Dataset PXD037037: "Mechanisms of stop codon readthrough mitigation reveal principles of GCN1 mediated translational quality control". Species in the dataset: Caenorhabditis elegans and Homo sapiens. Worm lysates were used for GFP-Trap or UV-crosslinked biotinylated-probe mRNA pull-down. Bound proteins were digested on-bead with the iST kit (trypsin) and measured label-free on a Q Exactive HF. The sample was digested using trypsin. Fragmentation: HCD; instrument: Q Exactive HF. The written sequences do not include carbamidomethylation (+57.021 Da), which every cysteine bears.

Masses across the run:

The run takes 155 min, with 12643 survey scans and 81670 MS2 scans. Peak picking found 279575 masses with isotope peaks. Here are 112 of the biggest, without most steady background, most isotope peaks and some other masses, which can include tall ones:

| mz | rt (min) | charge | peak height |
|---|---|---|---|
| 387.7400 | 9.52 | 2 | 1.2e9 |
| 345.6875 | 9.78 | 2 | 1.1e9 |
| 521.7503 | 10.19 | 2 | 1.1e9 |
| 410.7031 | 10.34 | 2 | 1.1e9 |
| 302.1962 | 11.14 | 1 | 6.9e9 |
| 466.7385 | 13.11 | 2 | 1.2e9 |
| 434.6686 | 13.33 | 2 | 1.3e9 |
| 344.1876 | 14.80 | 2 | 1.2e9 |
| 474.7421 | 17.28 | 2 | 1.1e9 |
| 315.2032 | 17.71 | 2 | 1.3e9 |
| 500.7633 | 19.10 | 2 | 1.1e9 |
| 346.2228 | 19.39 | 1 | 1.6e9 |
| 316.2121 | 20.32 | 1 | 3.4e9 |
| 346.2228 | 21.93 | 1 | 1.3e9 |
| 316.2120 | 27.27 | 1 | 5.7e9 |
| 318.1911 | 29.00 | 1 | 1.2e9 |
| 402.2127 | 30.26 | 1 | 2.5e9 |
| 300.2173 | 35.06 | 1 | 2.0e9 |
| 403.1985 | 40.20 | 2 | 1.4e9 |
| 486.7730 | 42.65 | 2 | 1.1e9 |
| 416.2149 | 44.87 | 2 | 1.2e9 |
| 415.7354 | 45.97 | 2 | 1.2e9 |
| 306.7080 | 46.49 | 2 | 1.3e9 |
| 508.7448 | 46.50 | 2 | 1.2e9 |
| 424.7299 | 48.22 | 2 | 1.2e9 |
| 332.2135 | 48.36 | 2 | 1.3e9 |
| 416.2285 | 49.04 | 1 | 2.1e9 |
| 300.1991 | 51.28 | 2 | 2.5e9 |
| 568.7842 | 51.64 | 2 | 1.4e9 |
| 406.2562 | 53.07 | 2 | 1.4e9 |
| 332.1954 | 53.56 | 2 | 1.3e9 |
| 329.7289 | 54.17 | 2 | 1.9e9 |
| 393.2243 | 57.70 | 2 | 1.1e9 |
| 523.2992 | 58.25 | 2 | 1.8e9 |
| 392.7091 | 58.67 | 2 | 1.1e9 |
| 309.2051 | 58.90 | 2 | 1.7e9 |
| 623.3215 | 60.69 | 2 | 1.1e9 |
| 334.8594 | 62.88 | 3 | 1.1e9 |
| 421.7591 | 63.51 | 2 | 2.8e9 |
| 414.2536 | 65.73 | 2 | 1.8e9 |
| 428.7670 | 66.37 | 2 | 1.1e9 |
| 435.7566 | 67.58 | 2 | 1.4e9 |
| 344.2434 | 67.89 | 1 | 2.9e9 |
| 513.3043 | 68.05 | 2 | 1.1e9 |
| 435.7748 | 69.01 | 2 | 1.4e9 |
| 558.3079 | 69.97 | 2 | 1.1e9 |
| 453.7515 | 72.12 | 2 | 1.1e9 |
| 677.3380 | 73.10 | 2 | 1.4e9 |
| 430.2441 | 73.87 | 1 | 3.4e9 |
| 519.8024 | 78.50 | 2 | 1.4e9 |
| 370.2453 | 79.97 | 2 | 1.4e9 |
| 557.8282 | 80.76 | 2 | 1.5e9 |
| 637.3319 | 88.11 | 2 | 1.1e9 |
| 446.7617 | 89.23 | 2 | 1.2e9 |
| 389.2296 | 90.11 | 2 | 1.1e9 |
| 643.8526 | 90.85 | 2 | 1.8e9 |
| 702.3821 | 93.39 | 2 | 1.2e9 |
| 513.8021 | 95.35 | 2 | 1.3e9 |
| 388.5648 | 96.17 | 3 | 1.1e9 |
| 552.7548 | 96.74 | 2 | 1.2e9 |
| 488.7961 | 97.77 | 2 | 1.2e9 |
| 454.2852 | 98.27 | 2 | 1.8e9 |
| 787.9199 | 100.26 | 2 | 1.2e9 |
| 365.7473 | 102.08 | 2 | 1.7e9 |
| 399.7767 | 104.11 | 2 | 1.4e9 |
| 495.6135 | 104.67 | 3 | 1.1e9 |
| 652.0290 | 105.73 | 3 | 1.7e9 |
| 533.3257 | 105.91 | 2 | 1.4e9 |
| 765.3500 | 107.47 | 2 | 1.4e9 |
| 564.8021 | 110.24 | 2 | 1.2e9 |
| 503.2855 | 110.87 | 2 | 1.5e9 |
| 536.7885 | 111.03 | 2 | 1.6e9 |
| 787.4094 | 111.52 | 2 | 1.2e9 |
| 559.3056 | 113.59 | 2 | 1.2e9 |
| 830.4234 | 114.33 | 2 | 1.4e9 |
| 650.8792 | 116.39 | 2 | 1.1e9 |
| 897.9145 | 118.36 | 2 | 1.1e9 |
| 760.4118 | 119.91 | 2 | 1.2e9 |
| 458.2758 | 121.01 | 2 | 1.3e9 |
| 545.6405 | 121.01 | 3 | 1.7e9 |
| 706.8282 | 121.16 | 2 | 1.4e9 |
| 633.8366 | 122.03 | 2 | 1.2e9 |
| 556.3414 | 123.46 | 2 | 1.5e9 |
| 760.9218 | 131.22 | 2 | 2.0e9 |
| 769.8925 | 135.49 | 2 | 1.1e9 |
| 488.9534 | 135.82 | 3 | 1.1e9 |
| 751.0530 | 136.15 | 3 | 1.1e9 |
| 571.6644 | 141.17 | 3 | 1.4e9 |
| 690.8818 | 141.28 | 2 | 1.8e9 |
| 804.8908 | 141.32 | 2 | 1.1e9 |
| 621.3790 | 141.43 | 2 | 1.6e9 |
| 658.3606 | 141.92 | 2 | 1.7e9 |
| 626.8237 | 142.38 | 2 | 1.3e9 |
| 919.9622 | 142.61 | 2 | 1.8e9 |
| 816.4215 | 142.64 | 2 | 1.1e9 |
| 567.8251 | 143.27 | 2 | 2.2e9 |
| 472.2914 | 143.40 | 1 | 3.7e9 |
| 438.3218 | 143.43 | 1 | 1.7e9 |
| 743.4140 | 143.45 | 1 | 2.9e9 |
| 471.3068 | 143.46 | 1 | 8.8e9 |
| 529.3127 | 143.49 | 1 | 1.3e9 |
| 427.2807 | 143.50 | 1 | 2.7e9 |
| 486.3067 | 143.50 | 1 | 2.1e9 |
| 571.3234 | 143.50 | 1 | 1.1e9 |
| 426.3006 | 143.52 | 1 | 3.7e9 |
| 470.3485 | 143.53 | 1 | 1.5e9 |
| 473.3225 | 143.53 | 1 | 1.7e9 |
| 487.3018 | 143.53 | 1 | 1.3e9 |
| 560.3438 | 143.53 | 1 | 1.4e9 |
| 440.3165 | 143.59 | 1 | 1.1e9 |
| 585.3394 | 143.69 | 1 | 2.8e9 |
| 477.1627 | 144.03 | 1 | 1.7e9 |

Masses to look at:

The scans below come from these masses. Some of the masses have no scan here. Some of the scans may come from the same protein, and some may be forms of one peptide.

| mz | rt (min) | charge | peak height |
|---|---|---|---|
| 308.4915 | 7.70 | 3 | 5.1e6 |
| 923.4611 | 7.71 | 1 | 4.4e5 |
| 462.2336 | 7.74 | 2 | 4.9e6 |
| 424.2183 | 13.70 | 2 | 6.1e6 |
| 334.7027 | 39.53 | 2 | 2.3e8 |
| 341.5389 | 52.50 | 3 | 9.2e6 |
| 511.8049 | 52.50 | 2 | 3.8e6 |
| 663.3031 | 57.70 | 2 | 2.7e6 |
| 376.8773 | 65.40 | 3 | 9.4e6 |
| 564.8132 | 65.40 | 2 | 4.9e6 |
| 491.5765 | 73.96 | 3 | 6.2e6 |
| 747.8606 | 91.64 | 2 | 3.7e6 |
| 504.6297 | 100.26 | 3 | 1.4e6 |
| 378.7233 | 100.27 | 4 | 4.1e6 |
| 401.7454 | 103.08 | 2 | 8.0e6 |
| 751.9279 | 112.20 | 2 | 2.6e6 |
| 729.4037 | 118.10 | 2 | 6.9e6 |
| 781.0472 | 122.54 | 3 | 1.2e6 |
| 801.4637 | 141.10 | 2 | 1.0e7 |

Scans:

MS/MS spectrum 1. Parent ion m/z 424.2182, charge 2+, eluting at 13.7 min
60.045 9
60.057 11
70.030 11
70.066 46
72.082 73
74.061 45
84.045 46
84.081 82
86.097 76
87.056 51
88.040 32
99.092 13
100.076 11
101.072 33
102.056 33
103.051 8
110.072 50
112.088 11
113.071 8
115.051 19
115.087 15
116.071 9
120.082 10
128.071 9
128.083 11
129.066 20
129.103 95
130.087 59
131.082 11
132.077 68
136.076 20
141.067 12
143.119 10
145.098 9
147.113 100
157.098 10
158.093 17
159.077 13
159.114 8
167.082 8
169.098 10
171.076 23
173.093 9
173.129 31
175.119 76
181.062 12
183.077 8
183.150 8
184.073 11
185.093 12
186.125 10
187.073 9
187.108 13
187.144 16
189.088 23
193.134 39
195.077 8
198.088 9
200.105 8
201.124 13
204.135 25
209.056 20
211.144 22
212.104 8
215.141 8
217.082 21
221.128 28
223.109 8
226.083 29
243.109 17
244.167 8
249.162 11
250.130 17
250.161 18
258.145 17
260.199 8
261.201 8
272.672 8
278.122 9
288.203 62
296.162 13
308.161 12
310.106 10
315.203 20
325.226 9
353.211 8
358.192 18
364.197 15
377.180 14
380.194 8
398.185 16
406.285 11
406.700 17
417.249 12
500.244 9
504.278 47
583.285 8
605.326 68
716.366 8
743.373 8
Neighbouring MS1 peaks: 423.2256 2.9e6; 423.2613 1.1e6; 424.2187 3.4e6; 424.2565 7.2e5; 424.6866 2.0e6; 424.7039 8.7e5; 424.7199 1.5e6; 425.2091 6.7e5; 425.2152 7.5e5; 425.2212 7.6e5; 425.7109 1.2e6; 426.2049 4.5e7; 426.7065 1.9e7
ID: NQTSELR [95%]
Explained peaks: 60.045 Imm-S, 74.061 Imm-T, 84.045 Imm-E-H2O, 86.097 Imm-L/I, 87.056 a1, 101.072 Imm-Q, 102.056 Imm-E, 112.088 Imm-R-NH3, 158.093 y1-NH3, 175.119 y1, 226.083 b2-NH3, 243.109 b2, 288.203 y2, 358.192 y6-H2O(2+), 417.249 y3, 504.278 y4, 605.326 y5, 716.366 y6-NH3

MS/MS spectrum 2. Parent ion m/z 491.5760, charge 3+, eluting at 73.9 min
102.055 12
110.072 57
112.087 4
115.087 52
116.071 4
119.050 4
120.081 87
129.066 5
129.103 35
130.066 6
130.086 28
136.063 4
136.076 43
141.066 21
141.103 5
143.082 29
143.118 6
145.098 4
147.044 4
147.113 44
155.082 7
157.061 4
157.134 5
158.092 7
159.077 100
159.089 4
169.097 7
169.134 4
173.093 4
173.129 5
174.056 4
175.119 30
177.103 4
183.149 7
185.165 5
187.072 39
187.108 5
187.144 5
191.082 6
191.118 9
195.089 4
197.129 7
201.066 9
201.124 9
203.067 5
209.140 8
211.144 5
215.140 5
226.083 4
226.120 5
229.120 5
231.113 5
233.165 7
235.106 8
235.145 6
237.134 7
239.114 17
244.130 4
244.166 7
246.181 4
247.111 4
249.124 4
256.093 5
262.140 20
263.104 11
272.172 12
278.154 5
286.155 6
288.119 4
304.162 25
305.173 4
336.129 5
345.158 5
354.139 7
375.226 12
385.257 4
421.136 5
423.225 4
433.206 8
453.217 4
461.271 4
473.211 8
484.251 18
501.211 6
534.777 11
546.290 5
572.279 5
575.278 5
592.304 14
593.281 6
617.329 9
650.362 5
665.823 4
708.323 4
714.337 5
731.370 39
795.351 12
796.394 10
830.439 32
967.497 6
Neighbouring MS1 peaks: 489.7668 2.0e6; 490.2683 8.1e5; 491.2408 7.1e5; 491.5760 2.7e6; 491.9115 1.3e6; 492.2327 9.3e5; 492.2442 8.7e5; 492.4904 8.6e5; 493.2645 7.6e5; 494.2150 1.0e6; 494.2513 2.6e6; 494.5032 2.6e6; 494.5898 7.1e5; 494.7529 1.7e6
ID: AAFDTHVNALEER [99%]
Explained peaks: 102.055 Imm-E, 110.072 Imm-H, 112.087 Imm-R-NH3, 115.087 a2, 120.081 Imm-F, 143.082 b2, 158.092 y1-NH3, 175.119 y1, 286.155 y2-H2O, 304.162 y2, 336.129 internal DTH-H2O, 354.139 internal DTH, 433.206 y3, 484.251 y8(2+), 501.211 internal FDTH, 534.777 y9(2+), 546.290 y4, 617.329 y5, 665.823 y11(2+), 714.337 y6-NH3, 731.370 y6, 830.439 y7, 967.497 y8

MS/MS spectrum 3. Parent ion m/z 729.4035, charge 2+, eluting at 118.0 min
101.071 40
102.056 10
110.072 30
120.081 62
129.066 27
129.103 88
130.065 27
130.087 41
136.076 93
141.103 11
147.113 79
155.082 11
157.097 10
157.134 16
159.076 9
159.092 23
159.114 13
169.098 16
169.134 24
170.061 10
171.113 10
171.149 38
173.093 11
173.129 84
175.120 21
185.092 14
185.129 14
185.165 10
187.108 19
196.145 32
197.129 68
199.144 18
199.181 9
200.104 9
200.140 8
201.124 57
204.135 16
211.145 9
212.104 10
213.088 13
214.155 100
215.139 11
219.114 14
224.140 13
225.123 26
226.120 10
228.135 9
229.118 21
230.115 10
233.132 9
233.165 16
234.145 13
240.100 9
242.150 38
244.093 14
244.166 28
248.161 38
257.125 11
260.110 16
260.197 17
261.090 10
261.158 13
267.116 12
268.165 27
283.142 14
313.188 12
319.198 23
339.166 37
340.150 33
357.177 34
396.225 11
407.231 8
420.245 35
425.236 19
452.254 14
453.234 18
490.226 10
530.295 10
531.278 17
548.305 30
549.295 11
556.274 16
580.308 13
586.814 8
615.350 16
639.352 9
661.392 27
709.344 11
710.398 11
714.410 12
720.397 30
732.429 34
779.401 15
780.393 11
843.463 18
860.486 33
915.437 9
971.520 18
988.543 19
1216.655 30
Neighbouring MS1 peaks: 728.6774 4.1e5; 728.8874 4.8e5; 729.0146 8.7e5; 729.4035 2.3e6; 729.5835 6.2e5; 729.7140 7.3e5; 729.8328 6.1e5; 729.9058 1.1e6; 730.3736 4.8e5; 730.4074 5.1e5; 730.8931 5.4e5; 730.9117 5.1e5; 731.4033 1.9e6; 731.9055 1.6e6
ID: QIDLQQAIQTATK [99%]
Explained peaks: 101.071 a1, 129.103 y1-H2O, 130.087 y1-NH3, 147.113 y1, 214.155 a2, 224.140 b2-H2O, 225.123 b2-NH3, 242.150 b2, 248.161 y2, 313.188 internal QAI, 319.198 y3, 339.166 b3-H2O, 340.150 b3-NH3, 357.177 b3, 420.245 y4, 452.254 b4-H2O, 453.234 b4-NH3, 530.295 y5-H2O, 531.278 y5-NH3, 548.305 y5, 580.308 b5-H2O, 661.392 y6, 714.410 y7-H2O, 720.397 parent-H2O(2+), 732.429 y7, 779.401 b7-H2O, 780.393 b7-NH3, 843.463 y8-NH3, 860.486 y8, 971.520 y9-NH3, 988.543 y9, 1216.655 y11

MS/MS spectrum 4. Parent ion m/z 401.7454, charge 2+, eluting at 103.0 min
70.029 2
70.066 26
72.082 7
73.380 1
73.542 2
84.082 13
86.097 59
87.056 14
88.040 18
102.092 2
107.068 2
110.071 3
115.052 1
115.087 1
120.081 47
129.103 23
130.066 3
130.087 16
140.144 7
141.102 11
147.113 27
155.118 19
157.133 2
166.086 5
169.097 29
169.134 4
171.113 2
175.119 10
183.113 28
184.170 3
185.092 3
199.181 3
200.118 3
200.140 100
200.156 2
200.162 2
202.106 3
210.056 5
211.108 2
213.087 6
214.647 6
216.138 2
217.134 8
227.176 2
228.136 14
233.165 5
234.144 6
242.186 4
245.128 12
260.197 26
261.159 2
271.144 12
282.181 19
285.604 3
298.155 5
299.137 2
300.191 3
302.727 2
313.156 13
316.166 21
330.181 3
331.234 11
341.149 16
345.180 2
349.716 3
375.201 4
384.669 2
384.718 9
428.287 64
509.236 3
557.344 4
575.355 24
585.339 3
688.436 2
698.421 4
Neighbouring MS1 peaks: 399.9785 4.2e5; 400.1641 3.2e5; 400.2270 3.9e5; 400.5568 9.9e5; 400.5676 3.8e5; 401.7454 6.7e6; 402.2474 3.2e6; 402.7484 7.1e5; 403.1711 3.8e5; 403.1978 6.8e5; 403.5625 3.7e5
ID: NLFPALK [99%]
Explained peaks: 70.066 Imm-P, 84.082 Imm-K-NH3, 86.097 Imm-L/I, 87.056 a1, 120.081 Imm-F, 129.103 y1-H2O, 130.087 y1-NH3, 141.102 internal PA-CO, 147.113 y1, 169.097 internal PA, 200.140 a2, 211.108 b2-NH3, 214.647 y4(2+), 217.134 internal FP-CO, 228.136 b2, 233.165 internal LF-CO, 242.186 y2-H2O, 245.128 internal FP, 260.197 y2, 261.159 internal LF, 282.181 internal PAL, 316.166 internal FPA, 331.234 y3, 375.201 b3, 428.287 y4, 575.355 y5, 688.436 y6

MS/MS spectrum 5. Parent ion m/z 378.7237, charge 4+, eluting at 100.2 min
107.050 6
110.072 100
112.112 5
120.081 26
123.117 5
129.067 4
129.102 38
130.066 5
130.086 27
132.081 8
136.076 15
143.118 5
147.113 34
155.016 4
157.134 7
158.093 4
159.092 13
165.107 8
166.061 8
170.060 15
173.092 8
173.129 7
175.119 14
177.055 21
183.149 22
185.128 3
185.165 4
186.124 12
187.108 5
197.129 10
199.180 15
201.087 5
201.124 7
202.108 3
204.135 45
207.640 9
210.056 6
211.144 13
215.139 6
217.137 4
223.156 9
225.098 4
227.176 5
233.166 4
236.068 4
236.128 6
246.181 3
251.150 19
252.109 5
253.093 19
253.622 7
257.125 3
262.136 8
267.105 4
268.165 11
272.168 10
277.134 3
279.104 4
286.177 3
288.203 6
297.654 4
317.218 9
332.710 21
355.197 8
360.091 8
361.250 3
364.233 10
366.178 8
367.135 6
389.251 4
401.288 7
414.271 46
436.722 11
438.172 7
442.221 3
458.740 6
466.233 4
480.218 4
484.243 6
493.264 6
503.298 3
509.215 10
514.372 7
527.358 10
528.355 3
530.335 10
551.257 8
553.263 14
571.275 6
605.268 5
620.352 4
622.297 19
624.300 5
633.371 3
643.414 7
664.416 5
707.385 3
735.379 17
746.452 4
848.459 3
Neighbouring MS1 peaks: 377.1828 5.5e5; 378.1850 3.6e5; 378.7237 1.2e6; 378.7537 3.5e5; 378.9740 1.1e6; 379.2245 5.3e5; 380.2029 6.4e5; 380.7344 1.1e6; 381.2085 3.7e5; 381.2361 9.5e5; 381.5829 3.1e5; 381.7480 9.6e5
ID: LN(deam)HNAALIHLPIGK [85%] / LNHN(deam)AALIHLPIGK [10%]
The fragments leave the site open.
Explained peaks, taking the likeliest candidate: 110.072 Imm-H, 129.102 y1-H2O, 130.086 y1-NH3, 147.113 y1, 186.124 y2-H2O, 187.108 y2-NH3, 201.124 a2, 204.135 y2, 207.640 y4(2+), 257.125 internal NAA, 268.165 internal PIG, 317.218 y3, 332.710 y6(2+), 364.233 internal LIH, 366.178 b3, 367.135 internal N(deam)HN, 389.251 y7(2+), 414.271 y4, 438.172 internal N(deam)HNA, 480.218 b4, 493.264 b9(2+), 527.358 y5, 551.257 b5, 605.268 b6-NH3, 622.297 b6, 664.416 y6, 707.385 a7, 735.379 b7, 848.459 b8

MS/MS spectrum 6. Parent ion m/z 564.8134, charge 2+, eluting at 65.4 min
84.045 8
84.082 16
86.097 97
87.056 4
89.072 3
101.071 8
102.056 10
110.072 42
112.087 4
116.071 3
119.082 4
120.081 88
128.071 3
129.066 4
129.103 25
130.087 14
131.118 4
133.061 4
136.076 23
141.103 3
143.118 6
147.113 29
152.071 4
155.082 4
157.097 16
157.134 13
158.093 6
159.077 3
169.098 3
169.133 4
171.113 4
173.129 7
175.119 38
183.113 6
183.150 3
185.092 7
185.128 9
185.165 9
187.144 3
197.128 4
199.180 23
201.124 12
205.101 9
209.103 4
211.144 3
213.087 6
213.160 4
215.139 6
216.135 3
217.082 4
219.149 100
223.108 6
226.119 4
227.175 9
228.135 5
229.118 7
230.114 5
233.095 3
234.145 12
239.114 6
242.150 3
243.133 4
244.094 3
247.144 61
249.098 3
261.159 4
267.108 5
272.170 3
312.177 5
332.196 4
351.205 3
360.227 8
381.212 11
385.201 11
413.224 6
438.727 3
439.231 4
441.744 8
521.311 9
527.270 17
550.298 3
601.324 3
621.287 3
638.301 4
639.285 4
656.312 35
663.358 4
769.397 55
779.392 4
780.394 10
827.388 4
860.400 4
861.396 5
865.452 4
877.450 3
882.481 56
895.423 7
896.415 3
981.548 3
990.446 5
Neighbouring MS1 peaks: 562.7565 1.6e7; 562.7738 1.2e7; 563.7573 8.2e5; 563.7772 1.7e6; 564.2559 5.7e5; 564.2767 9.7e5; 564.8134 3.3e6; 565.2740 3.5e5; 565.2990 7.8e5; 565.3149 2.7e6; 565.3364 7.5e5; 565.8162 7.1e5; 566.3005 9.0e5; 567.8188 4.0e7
ID: FVILENTHR [99%]
Explained peaks: 84.045 Imm-E-H2O, 86.097 Imm-L/I, 87.056 Imm-N, 102.056 Imm-E, 110.072 Imm-H, 112.087 Imm-R-NH3, 120.081 Imm-F, 158.093 y1-NH3, 175.119 y1, 185.165 internal VI-CO, 199.180 internal IL-CO, 213.160 internal VI, 215.139 internal LE-CO, 219.149 a2, 227.175 internal IL, 239.114 internal TH, 243.133 internal LE, 244.094 internal EN, 247.144 b2, 312.177 y2, 360.227 b3, 385.201 y6(2+), 413.224 y3, 441.744 y7(2+), 527.270 y4, 638.301 y5-H2O, 639.285 y5-NH3, 656.312 y5, 769.397 y6, 865.452 y7-NH3, 882.481 y7, 981.548 y8

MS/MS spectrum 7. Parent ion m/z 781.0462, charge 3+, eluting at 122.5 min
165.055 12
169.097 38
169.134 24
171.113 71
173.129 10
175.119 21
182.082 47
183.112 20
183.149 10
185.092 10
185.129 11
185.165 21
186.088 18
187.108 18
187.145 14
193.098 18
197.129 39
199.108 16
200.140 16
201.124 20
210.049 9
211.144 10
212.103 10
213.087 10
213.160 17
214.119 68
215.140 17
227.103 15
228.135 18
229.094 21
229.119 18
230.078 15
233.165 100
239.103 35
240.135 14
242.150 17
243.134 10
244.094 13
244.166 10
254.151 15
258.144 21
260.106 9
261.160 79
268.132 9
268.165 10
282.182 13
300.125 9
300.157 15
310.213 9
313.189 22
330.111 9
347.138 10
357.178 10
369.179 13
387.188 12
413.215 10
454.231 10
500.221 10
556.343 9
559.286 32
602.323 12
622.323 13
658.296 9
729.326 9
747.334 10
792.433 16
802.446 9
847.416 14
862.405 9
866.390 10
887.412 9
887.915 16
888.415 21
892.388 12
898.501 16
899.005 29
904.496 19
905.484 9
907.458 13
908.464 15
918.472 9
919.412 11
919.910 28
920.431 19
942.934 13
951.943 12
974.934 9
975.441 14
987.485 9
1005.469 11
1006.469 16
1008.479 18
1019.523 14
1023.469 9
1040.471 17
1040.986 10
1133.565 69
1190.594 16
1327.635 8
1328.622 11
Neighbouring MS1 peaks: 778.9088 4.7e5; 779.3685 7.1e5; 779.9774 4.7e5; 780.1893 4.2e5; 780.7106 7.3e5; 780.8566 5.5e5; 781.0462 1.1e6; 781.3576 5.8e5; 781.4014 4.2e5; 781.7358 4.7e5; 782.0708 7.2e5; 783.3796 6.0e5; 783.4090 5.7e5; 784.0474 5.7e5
ID: LFLQDFM(ox)TGHPEDAFAAERK as its M+2 isotope [65%] / something else [35%]
Explained peaks: 233.165 a2, 261.160 b2, 454.231 y8(2+), 792.433 y7, 887.412 y16-CH4SO(2+), 887.915 y16-CH4SO(2+) isotope, 888.415 y16-CH4SO(2+) 2nd isotope, 907.458 y8, 908.464 y8 isotope, 919.412 y16(2+), 919.910 y16(2+) isotope, 974.934 y17-NH3(2+), 975.441 y17-NH3(2+) isotope, 1133.565 y10, 1327.635 y12

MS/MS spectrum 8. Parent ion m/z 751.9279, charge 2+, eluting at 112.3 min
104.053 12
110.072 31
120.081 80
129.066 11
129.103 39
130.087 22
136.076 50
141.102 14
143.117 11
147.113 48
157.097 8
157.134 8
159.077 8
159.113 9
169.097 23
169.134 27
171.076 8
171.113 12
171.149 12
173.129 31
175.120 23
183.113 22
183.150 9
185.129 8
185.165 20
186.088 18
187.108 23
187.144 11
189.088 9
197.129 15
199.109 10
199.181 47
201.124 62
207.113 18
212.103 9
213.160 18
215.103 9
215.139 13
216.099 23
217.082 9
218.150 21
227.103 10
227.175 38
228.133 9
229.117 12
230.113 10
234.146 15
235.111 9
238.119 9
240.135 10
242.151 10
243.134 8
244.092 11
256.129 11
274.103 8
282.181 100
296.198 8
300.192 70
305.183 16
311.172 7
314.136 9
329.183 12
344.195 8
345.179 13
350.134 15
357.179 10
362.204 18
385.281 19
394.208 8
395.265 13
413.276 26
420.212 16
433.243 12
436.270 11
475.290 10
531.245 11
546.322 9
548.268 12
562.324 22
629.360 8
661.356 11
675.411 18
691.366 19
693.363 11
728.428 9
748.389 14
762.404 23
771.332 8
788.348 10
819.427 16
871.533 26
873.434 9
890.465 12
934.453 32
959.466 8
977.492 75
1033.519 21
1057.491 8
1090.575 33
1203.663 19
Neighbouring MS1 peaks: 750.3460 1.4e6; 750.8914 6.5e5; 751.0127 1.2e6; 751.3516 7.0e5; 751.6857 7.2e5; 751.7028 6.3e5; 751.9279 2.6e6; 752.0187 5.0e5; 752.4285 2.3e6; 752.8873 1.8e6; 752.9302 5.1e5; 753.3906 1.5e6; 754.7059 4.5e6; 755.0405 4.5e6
ID: LSVLISQAESLQSK [99%]
Explained peaks: 129.103 y1-H2O, 130.087 y1-NH3, 147.113 y1, 173.129 a2, 183.113 b2-H2O, 201.124 b2, 234.146 y2, 282.181 b3-H2O, 300.192 b3, 311.172 internal ISQ-H2O, 329.183 internal ISQ, 344.195 y3-H2O, 345.179 y3-NH3, 362.204 y3, 385.281 a4, 395.265 b4-H2O, 413.276 b4, 475.290 y4, 562.324 y5, 691.366 y6, 762.404 y7, 873.434 y8-NH3, 890.465 y8, 977.492 y9, 1090.575 y10, 1203.663 y11

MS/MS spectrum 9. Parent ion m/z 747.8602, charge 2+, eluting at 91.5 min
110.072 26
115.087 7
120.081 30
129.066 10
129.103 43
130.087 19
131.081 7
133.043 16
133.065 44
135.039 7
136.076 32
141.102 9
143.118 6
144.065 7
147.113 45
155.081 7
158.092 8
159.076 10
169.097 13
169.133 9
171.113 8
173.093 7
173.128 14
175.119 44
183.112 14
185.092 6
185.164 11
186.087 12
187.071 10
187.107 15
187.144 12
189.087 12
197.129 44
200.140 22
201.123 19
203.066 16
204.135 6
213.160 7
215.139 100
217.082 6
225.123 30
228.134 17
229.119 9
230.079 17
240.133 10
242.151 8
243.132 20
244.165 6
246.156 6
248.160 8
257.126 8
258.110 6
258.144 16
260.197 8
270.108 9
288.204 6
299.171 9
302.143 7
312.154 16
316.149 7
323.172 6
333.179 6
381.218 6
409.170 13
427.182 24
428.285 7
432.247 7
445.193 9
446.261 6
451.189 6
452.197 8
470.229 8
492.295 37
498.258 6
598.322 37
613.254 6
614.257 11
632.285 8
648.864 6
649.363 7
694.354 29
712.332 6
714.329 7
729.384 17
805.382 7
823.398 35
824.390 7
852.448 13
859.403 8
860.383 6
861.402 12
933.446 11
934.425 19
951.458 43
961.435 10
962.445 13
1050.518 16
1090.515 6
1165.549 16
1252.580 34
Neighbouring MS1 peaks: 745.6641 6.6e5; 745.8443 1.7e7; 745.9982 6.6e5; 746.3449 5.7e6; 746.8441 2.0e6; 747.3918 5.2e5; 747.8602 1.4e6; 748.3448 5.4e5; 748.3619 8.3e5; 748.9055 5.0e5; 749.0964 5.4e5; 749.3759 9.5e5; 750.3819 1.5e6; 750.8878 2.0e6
ID: ELSDVQESDGFIR [99%]
Explained peaks: 120.081 Imm-F, 158.092 y1-NH3, 175.119 y1, 215.139 a2, 225.123 b2-H2O, 243.132 b2, 288.204 y2, 312.154 b3-H2O, 316.149 internal LSD, 427.182 b4-H2O, 445.193 b4, 492.295 y4, 694.354 y6, 805.382 y7-H2O, 823.398 y7, 933.446 y8-H2O, 934.425 y8-NH3, 951.458 y8, 1050.518 y9, 1165.549 y10, 1252.580 y11

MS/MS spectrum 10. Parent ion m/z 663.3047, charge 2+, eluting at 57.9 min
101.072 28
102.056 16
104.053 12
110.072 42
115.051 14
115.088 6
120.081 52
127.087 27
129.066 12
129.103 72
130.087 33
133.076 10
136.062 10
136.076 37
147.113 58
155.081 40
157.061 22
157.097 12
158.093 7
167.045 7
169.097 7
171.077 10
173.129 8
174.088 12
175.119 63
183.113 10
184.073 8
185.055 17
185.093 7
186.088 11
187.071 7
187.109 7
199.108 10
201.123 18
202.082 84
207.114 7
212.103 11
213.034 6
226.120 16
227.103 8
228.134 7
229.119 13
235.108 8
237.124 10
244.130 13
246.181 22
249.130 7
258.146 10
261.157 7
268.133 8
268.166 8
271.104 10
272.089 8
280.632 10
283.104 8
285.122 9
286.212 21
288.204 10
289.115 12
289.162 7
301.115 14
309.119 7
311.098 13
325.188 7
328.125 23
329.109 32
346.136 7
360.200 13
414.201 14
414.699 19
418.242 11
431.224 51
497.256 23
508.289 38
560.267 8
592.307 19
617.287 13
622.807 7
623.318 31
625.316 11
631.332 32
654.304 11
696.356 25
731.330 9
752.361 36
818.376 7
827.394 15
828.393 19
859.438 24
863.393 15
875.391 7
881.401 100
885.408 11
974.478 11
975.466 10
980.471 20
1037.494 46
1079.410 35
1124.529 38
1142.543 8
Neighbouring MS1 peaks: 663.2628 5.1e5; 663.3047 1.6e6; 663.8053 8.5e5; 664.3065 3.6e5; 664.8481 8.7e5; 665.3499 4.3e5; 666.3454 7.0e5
ID: SNSGVEEDSFVR [99%]
Explained peaks: 102.056 Imm-E, 120.081 Imm-F, 158.093 y1-NH3, 174.088 a2, 175.119 y1, 184.073 b2-H2O, 185.055 b2-NH3, 202.082 b2, 226.120 internal SGV-H2O, 244.130 internal SGV, 271.104 b3-H2O, 272.089 b3-NH3, 289.115 b3, 328.125 b4-H2O, 329.109 b4-NH3, 346.136 b4, 508.289 y4, 623.318 y5, 654.304 parent-H2O(2+), 752.361 y6, 863.393 y7-H2O, 881.401 y7, 980.471 y8, 1037.494 y9, 1124.529 y10

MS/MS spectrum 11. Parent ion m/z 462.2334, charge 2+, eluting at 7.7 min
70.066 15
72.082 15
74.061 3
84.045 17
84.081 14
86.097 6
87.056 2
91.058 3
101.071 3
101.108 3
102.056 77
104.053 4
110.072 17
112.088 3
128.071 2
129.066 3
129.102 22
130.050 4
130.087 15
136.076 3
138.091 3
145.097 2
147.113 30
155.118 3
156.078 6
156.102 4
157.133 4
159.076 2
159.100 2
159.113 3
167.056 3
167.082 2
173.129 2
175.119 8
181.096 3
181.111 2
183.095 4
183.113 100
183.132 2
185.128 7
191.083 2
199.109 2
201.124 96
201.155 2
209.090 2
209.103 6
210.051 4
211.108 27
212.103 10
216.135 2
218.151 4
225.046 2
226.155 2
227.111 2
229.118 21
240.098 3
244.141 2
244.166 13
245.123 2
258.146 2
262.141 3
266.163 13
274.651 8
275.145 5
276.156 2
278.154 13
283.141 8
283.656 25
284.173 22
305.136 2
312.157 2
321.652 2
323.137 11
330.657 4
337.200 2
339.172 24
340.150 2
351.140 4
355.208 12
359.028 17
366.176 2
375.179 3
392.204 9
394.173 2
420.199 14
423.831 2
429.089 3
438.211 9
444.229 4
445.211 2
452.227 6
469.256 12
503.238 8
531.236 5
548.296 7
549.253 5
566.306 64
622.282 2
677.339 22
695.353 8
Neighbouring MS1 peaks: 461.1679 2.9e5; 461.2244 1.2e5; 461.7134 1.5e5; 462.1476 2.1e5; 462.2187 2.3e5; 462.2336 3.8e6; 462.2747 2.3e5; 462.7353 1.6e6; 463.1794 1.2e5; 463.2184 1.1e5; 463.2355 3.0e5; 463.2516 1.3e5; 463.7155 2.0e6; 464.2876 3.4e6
ID: EVEPNAHK [99%]
Explained peaks: 70.066 Imm-P, 72.082 Imm-V, 84.045 Imm-E-H2O, 84.081 Imm-K-NH3, 87.056 Imm-N, 101.108 Imm-K, 102.056 a1, 110.072 Imm-H, 129.102 y1-H2O, 130.087 y1-NH3, 147.113 y1, 201.124 a2, 209.103 internal AH, 211.108 b2-H2O, 212.103 internal PN, 229.118 b2, 266.163 y2-H2O, 275.145 y5-NH3(2+), 283.141 internal PNA, 283.656 y5(2+), 284.173 y2, 337.200 y3-H2O, 339.172 y6-H2O(2+), 340.150 b3-H2O, 355.208 y3, 420.199 internal PNAH, 452.227 y4-NH3, 469.256 y4, 566.306 y5, 622.282 b6-H2O, 677.339 y6-H2O, 695.353 y6

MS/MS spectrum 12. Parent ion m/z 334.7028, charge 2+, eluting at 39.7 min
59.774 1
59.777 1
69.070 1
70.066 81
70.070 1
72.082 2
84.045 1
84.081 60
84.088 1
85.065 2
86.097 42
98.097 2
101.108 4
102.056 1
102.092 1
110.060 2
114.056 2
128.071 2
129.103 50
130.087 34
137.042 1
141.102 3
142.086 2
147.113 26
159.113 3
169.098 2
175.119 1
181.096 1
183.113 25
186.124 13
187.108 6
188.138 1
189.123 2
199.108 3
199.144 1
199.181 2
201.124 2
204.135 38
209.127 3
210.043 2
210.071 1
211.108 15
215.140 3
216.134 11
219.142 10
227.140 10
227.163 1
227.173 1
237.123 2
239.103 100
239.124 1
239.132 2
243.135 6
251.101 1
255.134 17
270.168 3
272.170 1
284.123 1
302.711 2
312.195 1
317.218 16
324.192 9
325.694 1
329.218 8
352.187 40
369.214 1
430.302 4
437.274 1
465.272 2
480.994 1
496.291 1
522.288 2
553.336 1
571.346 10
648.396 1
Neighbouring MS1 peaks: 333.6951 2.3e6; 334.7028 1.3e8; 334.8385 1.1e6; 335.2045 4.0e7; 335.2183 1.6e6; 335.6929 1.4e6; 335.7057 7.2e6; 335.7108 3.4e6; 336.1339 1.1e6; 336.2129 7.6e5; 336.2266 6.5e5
ID: unknown

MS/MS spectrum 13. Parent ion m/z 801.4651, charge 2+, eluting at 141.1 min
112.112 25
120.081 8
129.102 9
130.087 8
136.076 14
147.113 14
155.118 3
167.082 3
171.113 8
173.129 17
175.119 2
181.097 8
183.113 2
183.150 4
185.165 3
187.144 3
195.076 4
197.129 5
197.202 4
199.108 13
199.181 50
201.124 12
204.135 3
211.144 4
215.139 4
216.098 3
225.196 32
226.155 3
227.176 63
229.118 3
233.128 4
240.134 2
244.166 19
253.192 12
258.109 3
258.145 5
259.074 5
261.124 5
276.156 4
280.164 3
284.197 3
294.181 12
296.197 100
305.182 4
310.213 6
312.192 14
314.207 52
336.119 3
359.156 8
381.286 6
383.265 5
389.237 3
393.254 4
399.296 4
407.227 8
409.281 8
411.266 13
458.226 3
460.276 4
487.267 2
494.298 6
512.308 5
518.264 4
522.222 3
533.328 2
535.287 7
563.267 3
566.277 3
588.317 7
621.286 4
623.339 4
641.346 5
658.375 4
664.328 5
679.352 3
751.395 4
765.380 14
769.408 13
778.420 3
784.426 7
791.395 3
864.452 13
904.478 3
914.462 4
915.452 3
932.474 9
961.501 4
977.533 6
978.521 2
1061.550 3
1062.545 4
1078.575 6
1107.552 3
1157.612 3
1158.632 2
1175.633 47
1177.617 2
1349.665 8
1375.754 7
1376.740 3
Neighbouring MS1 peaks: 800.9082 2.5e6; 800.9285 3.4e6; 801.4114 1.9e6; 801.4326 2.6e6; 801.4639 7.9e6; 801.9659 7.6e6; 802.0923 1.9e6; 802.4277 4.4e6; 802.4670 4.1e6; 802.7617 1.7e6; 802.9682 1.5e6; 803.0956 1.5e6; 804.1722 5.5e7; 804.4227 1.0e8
ID: ILSIPTIVTEQYPK [99%]
Explained peaks: 129.102 y1-H2O, 130.087 y1-NH3, 136.076 Imm-Y, 147.113 y1, 171.113 internal PT-CO, 173.129 internal LS-CO, 181.097 internal PT-H2O, 183.113 internal LS-H2O, 183.150 internal IP-CO, 187.144 internal TI-CO, 197.129 internal TI-H2O, 199.108 internal PT, 199.181 a2, 201.124 internal LS, 211.144 internal IP, 215.139 internal TI, 226.155 y2-H2O, 227.176 b2, 233.128 internal YP-CO, 244.166 y2, 258.109 internal EQ, 261.124 internal YP, 294.181 internal IPT-H2O, 296.197 b3-H2O, 312.192 internal IPT, 314.207 b3, 359.156 internal TEQ, 407.227 y3, 409.281 b4-H2O, 458.226 internal VTEQ, 512.308 internal PTIVT, 518.264 y4-NH3, 522.222 internal TEQY, 535.287 y4, 588.317 y10(2+), 641.346 internal PTIVTE, 664.328 y5, 765.380 y6, 864.452 y7, 977.533 y8, 1061.550 y9-NH3, 1062.545 y9-NH3 isotope, 1078.575 y9, 1157.612 y10-H2O, 1175.633 y10, 1375.754 y12

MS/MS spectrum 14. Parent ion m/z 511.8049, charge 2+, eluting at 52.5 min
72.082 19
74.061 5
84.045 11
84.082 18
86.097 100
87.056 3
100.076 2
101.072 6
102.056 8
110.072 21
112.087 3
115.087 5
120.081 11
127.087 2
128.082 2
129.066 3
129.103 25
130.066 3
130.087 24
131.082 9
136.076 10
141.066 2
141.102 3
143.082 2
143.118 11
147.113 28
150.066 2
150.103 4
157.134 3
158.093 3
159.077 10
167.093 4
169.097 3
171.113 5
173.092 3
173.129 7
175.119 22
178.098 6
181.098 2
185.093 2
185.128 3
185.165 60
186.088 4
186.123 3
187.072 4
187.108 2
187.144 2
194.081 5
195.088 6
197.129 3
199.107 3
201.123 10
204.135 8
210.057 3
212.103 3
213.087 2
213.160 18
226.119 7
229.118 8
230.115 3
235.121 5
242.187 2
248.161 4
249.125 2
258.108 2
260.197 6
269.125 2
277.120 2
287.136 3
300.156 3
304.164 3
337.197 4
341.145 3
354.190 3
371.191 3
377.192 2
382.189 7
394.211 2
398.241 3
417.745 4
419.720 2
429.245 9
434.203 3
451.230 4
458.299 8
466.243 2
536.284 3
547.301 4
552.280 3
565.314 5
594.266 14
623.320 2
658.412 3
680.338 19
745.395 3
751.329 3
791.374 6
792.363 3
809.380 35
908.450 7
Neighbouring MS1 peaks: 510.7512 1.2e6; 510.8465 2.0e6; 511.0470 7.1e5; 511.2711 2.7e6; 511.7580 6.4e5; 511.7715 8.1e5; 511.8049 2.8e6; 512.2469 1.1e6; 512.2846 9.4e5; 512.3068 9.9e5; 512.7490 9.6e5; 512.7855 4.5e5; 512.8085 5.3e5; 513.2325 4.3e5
ID: GLGHTVPTLK [99%]
Explained peaks: 72.082 Imm-V, 74.061 Imm-T, 84.082 Imm-K-NH3, 86.097 Imm-L/I, 110.072 Imm-H, 129.103 y1-H2O, 130.087 y1-NH3, 143.118 a2, 147.113 y1, 171.113 b2, 242.187 y2-H2O, 260.197 y2, 398.241 y7(2+), 417.745 y8-H2O(2+), 458.299 y4, 466.243 b5, 547.301 b6-H2O, 565.314 b6, 658.412 y6, 745.395 b8-H2O

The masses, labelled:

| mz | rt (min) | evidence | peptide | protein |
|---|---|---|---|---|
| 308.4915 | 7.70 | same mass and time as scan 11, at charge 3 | EVEPNAHK | hip-1 |
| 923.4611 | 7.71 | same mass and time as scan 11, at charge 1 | EVEPNAHK | hip-1 |
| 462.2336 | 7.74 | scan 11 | EVEPNAHK | hip-1 |
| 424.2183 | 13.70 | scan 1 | NQTSELR | mua-6 |
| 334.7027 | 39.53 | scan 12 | unassigned | - |
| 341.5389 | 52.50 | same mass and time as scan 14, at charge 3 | GLGHTVPTLK | marb-1 |
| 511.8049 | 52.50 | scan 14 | GLGHTVPTLK | marb-1 |
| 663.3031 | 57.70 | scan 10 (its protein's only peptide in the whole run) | SNSGVEEDSFVR | DUF389 domain membrane protein (O44551) (rests on one peptide) |
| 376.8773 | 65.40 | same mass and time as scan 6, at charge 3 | FVILENTHR | mua-6 (or a close relative) |
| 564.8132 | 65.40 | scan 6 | FVILENTHR | mua-6 (or a close relative) |
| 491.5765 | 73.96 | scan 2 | AAFDTHVNALEER | lin-41 |
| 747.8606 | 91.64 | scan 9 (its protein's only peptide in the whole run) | ELSDVQESDGFIR | acp-7 (rests on one peptide) |
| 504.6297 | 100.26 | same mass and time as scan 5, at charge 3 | LN(deam)HNAALIHLPIGK (site uncertain) | gfm-1 |
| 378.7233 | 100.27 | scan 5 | LN(deam)HNAALIHLPIGK (site uncertain) | gfm-1 |
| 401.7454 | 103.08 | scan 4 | NLFPALK | gfm-1 |
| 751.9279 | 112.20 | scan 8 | LSVLISQAESLQSK | lin-41 |
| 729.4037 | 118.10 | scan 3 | QIDLQQAIQTATK | lin-41 |
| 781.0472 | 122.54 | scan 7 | LFLQDFM(ox)TGHPEDAFAAERK as its M+2 isotope (uncertain) | C07D8.6, if the peptide is right |
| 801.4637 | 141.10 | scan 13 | ILSIPTIVTEQYPK | marb-1 |

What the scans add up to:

- Scans 1 and 6: 2 peptides of Intermediate filament protein ifa-2 (mua-6, O02365). These scans cover residues 334-340 and 480-488 of its 581 residues. 1 of the peptides could also come from a close relative.
- Scans 2, 3 and 8: 3 peptides of Protein lin-41 (lin-41, Q9U489). These scans cover residues 564-576 and 592-618 of its 1147 residues.
- Scans 4 and 5: 2 peptides of Elongation factor G, mitochondrial (gfm-1, Q9XV52). These scans cover residues 192-205 and 578-584 of its 750 residues.
- Scans 13 and 14: 2 peptides of Isochorismatase domain-containing protein 1 (marb-1, Q20062). These scans cover residues 49-72 of its 199 residues.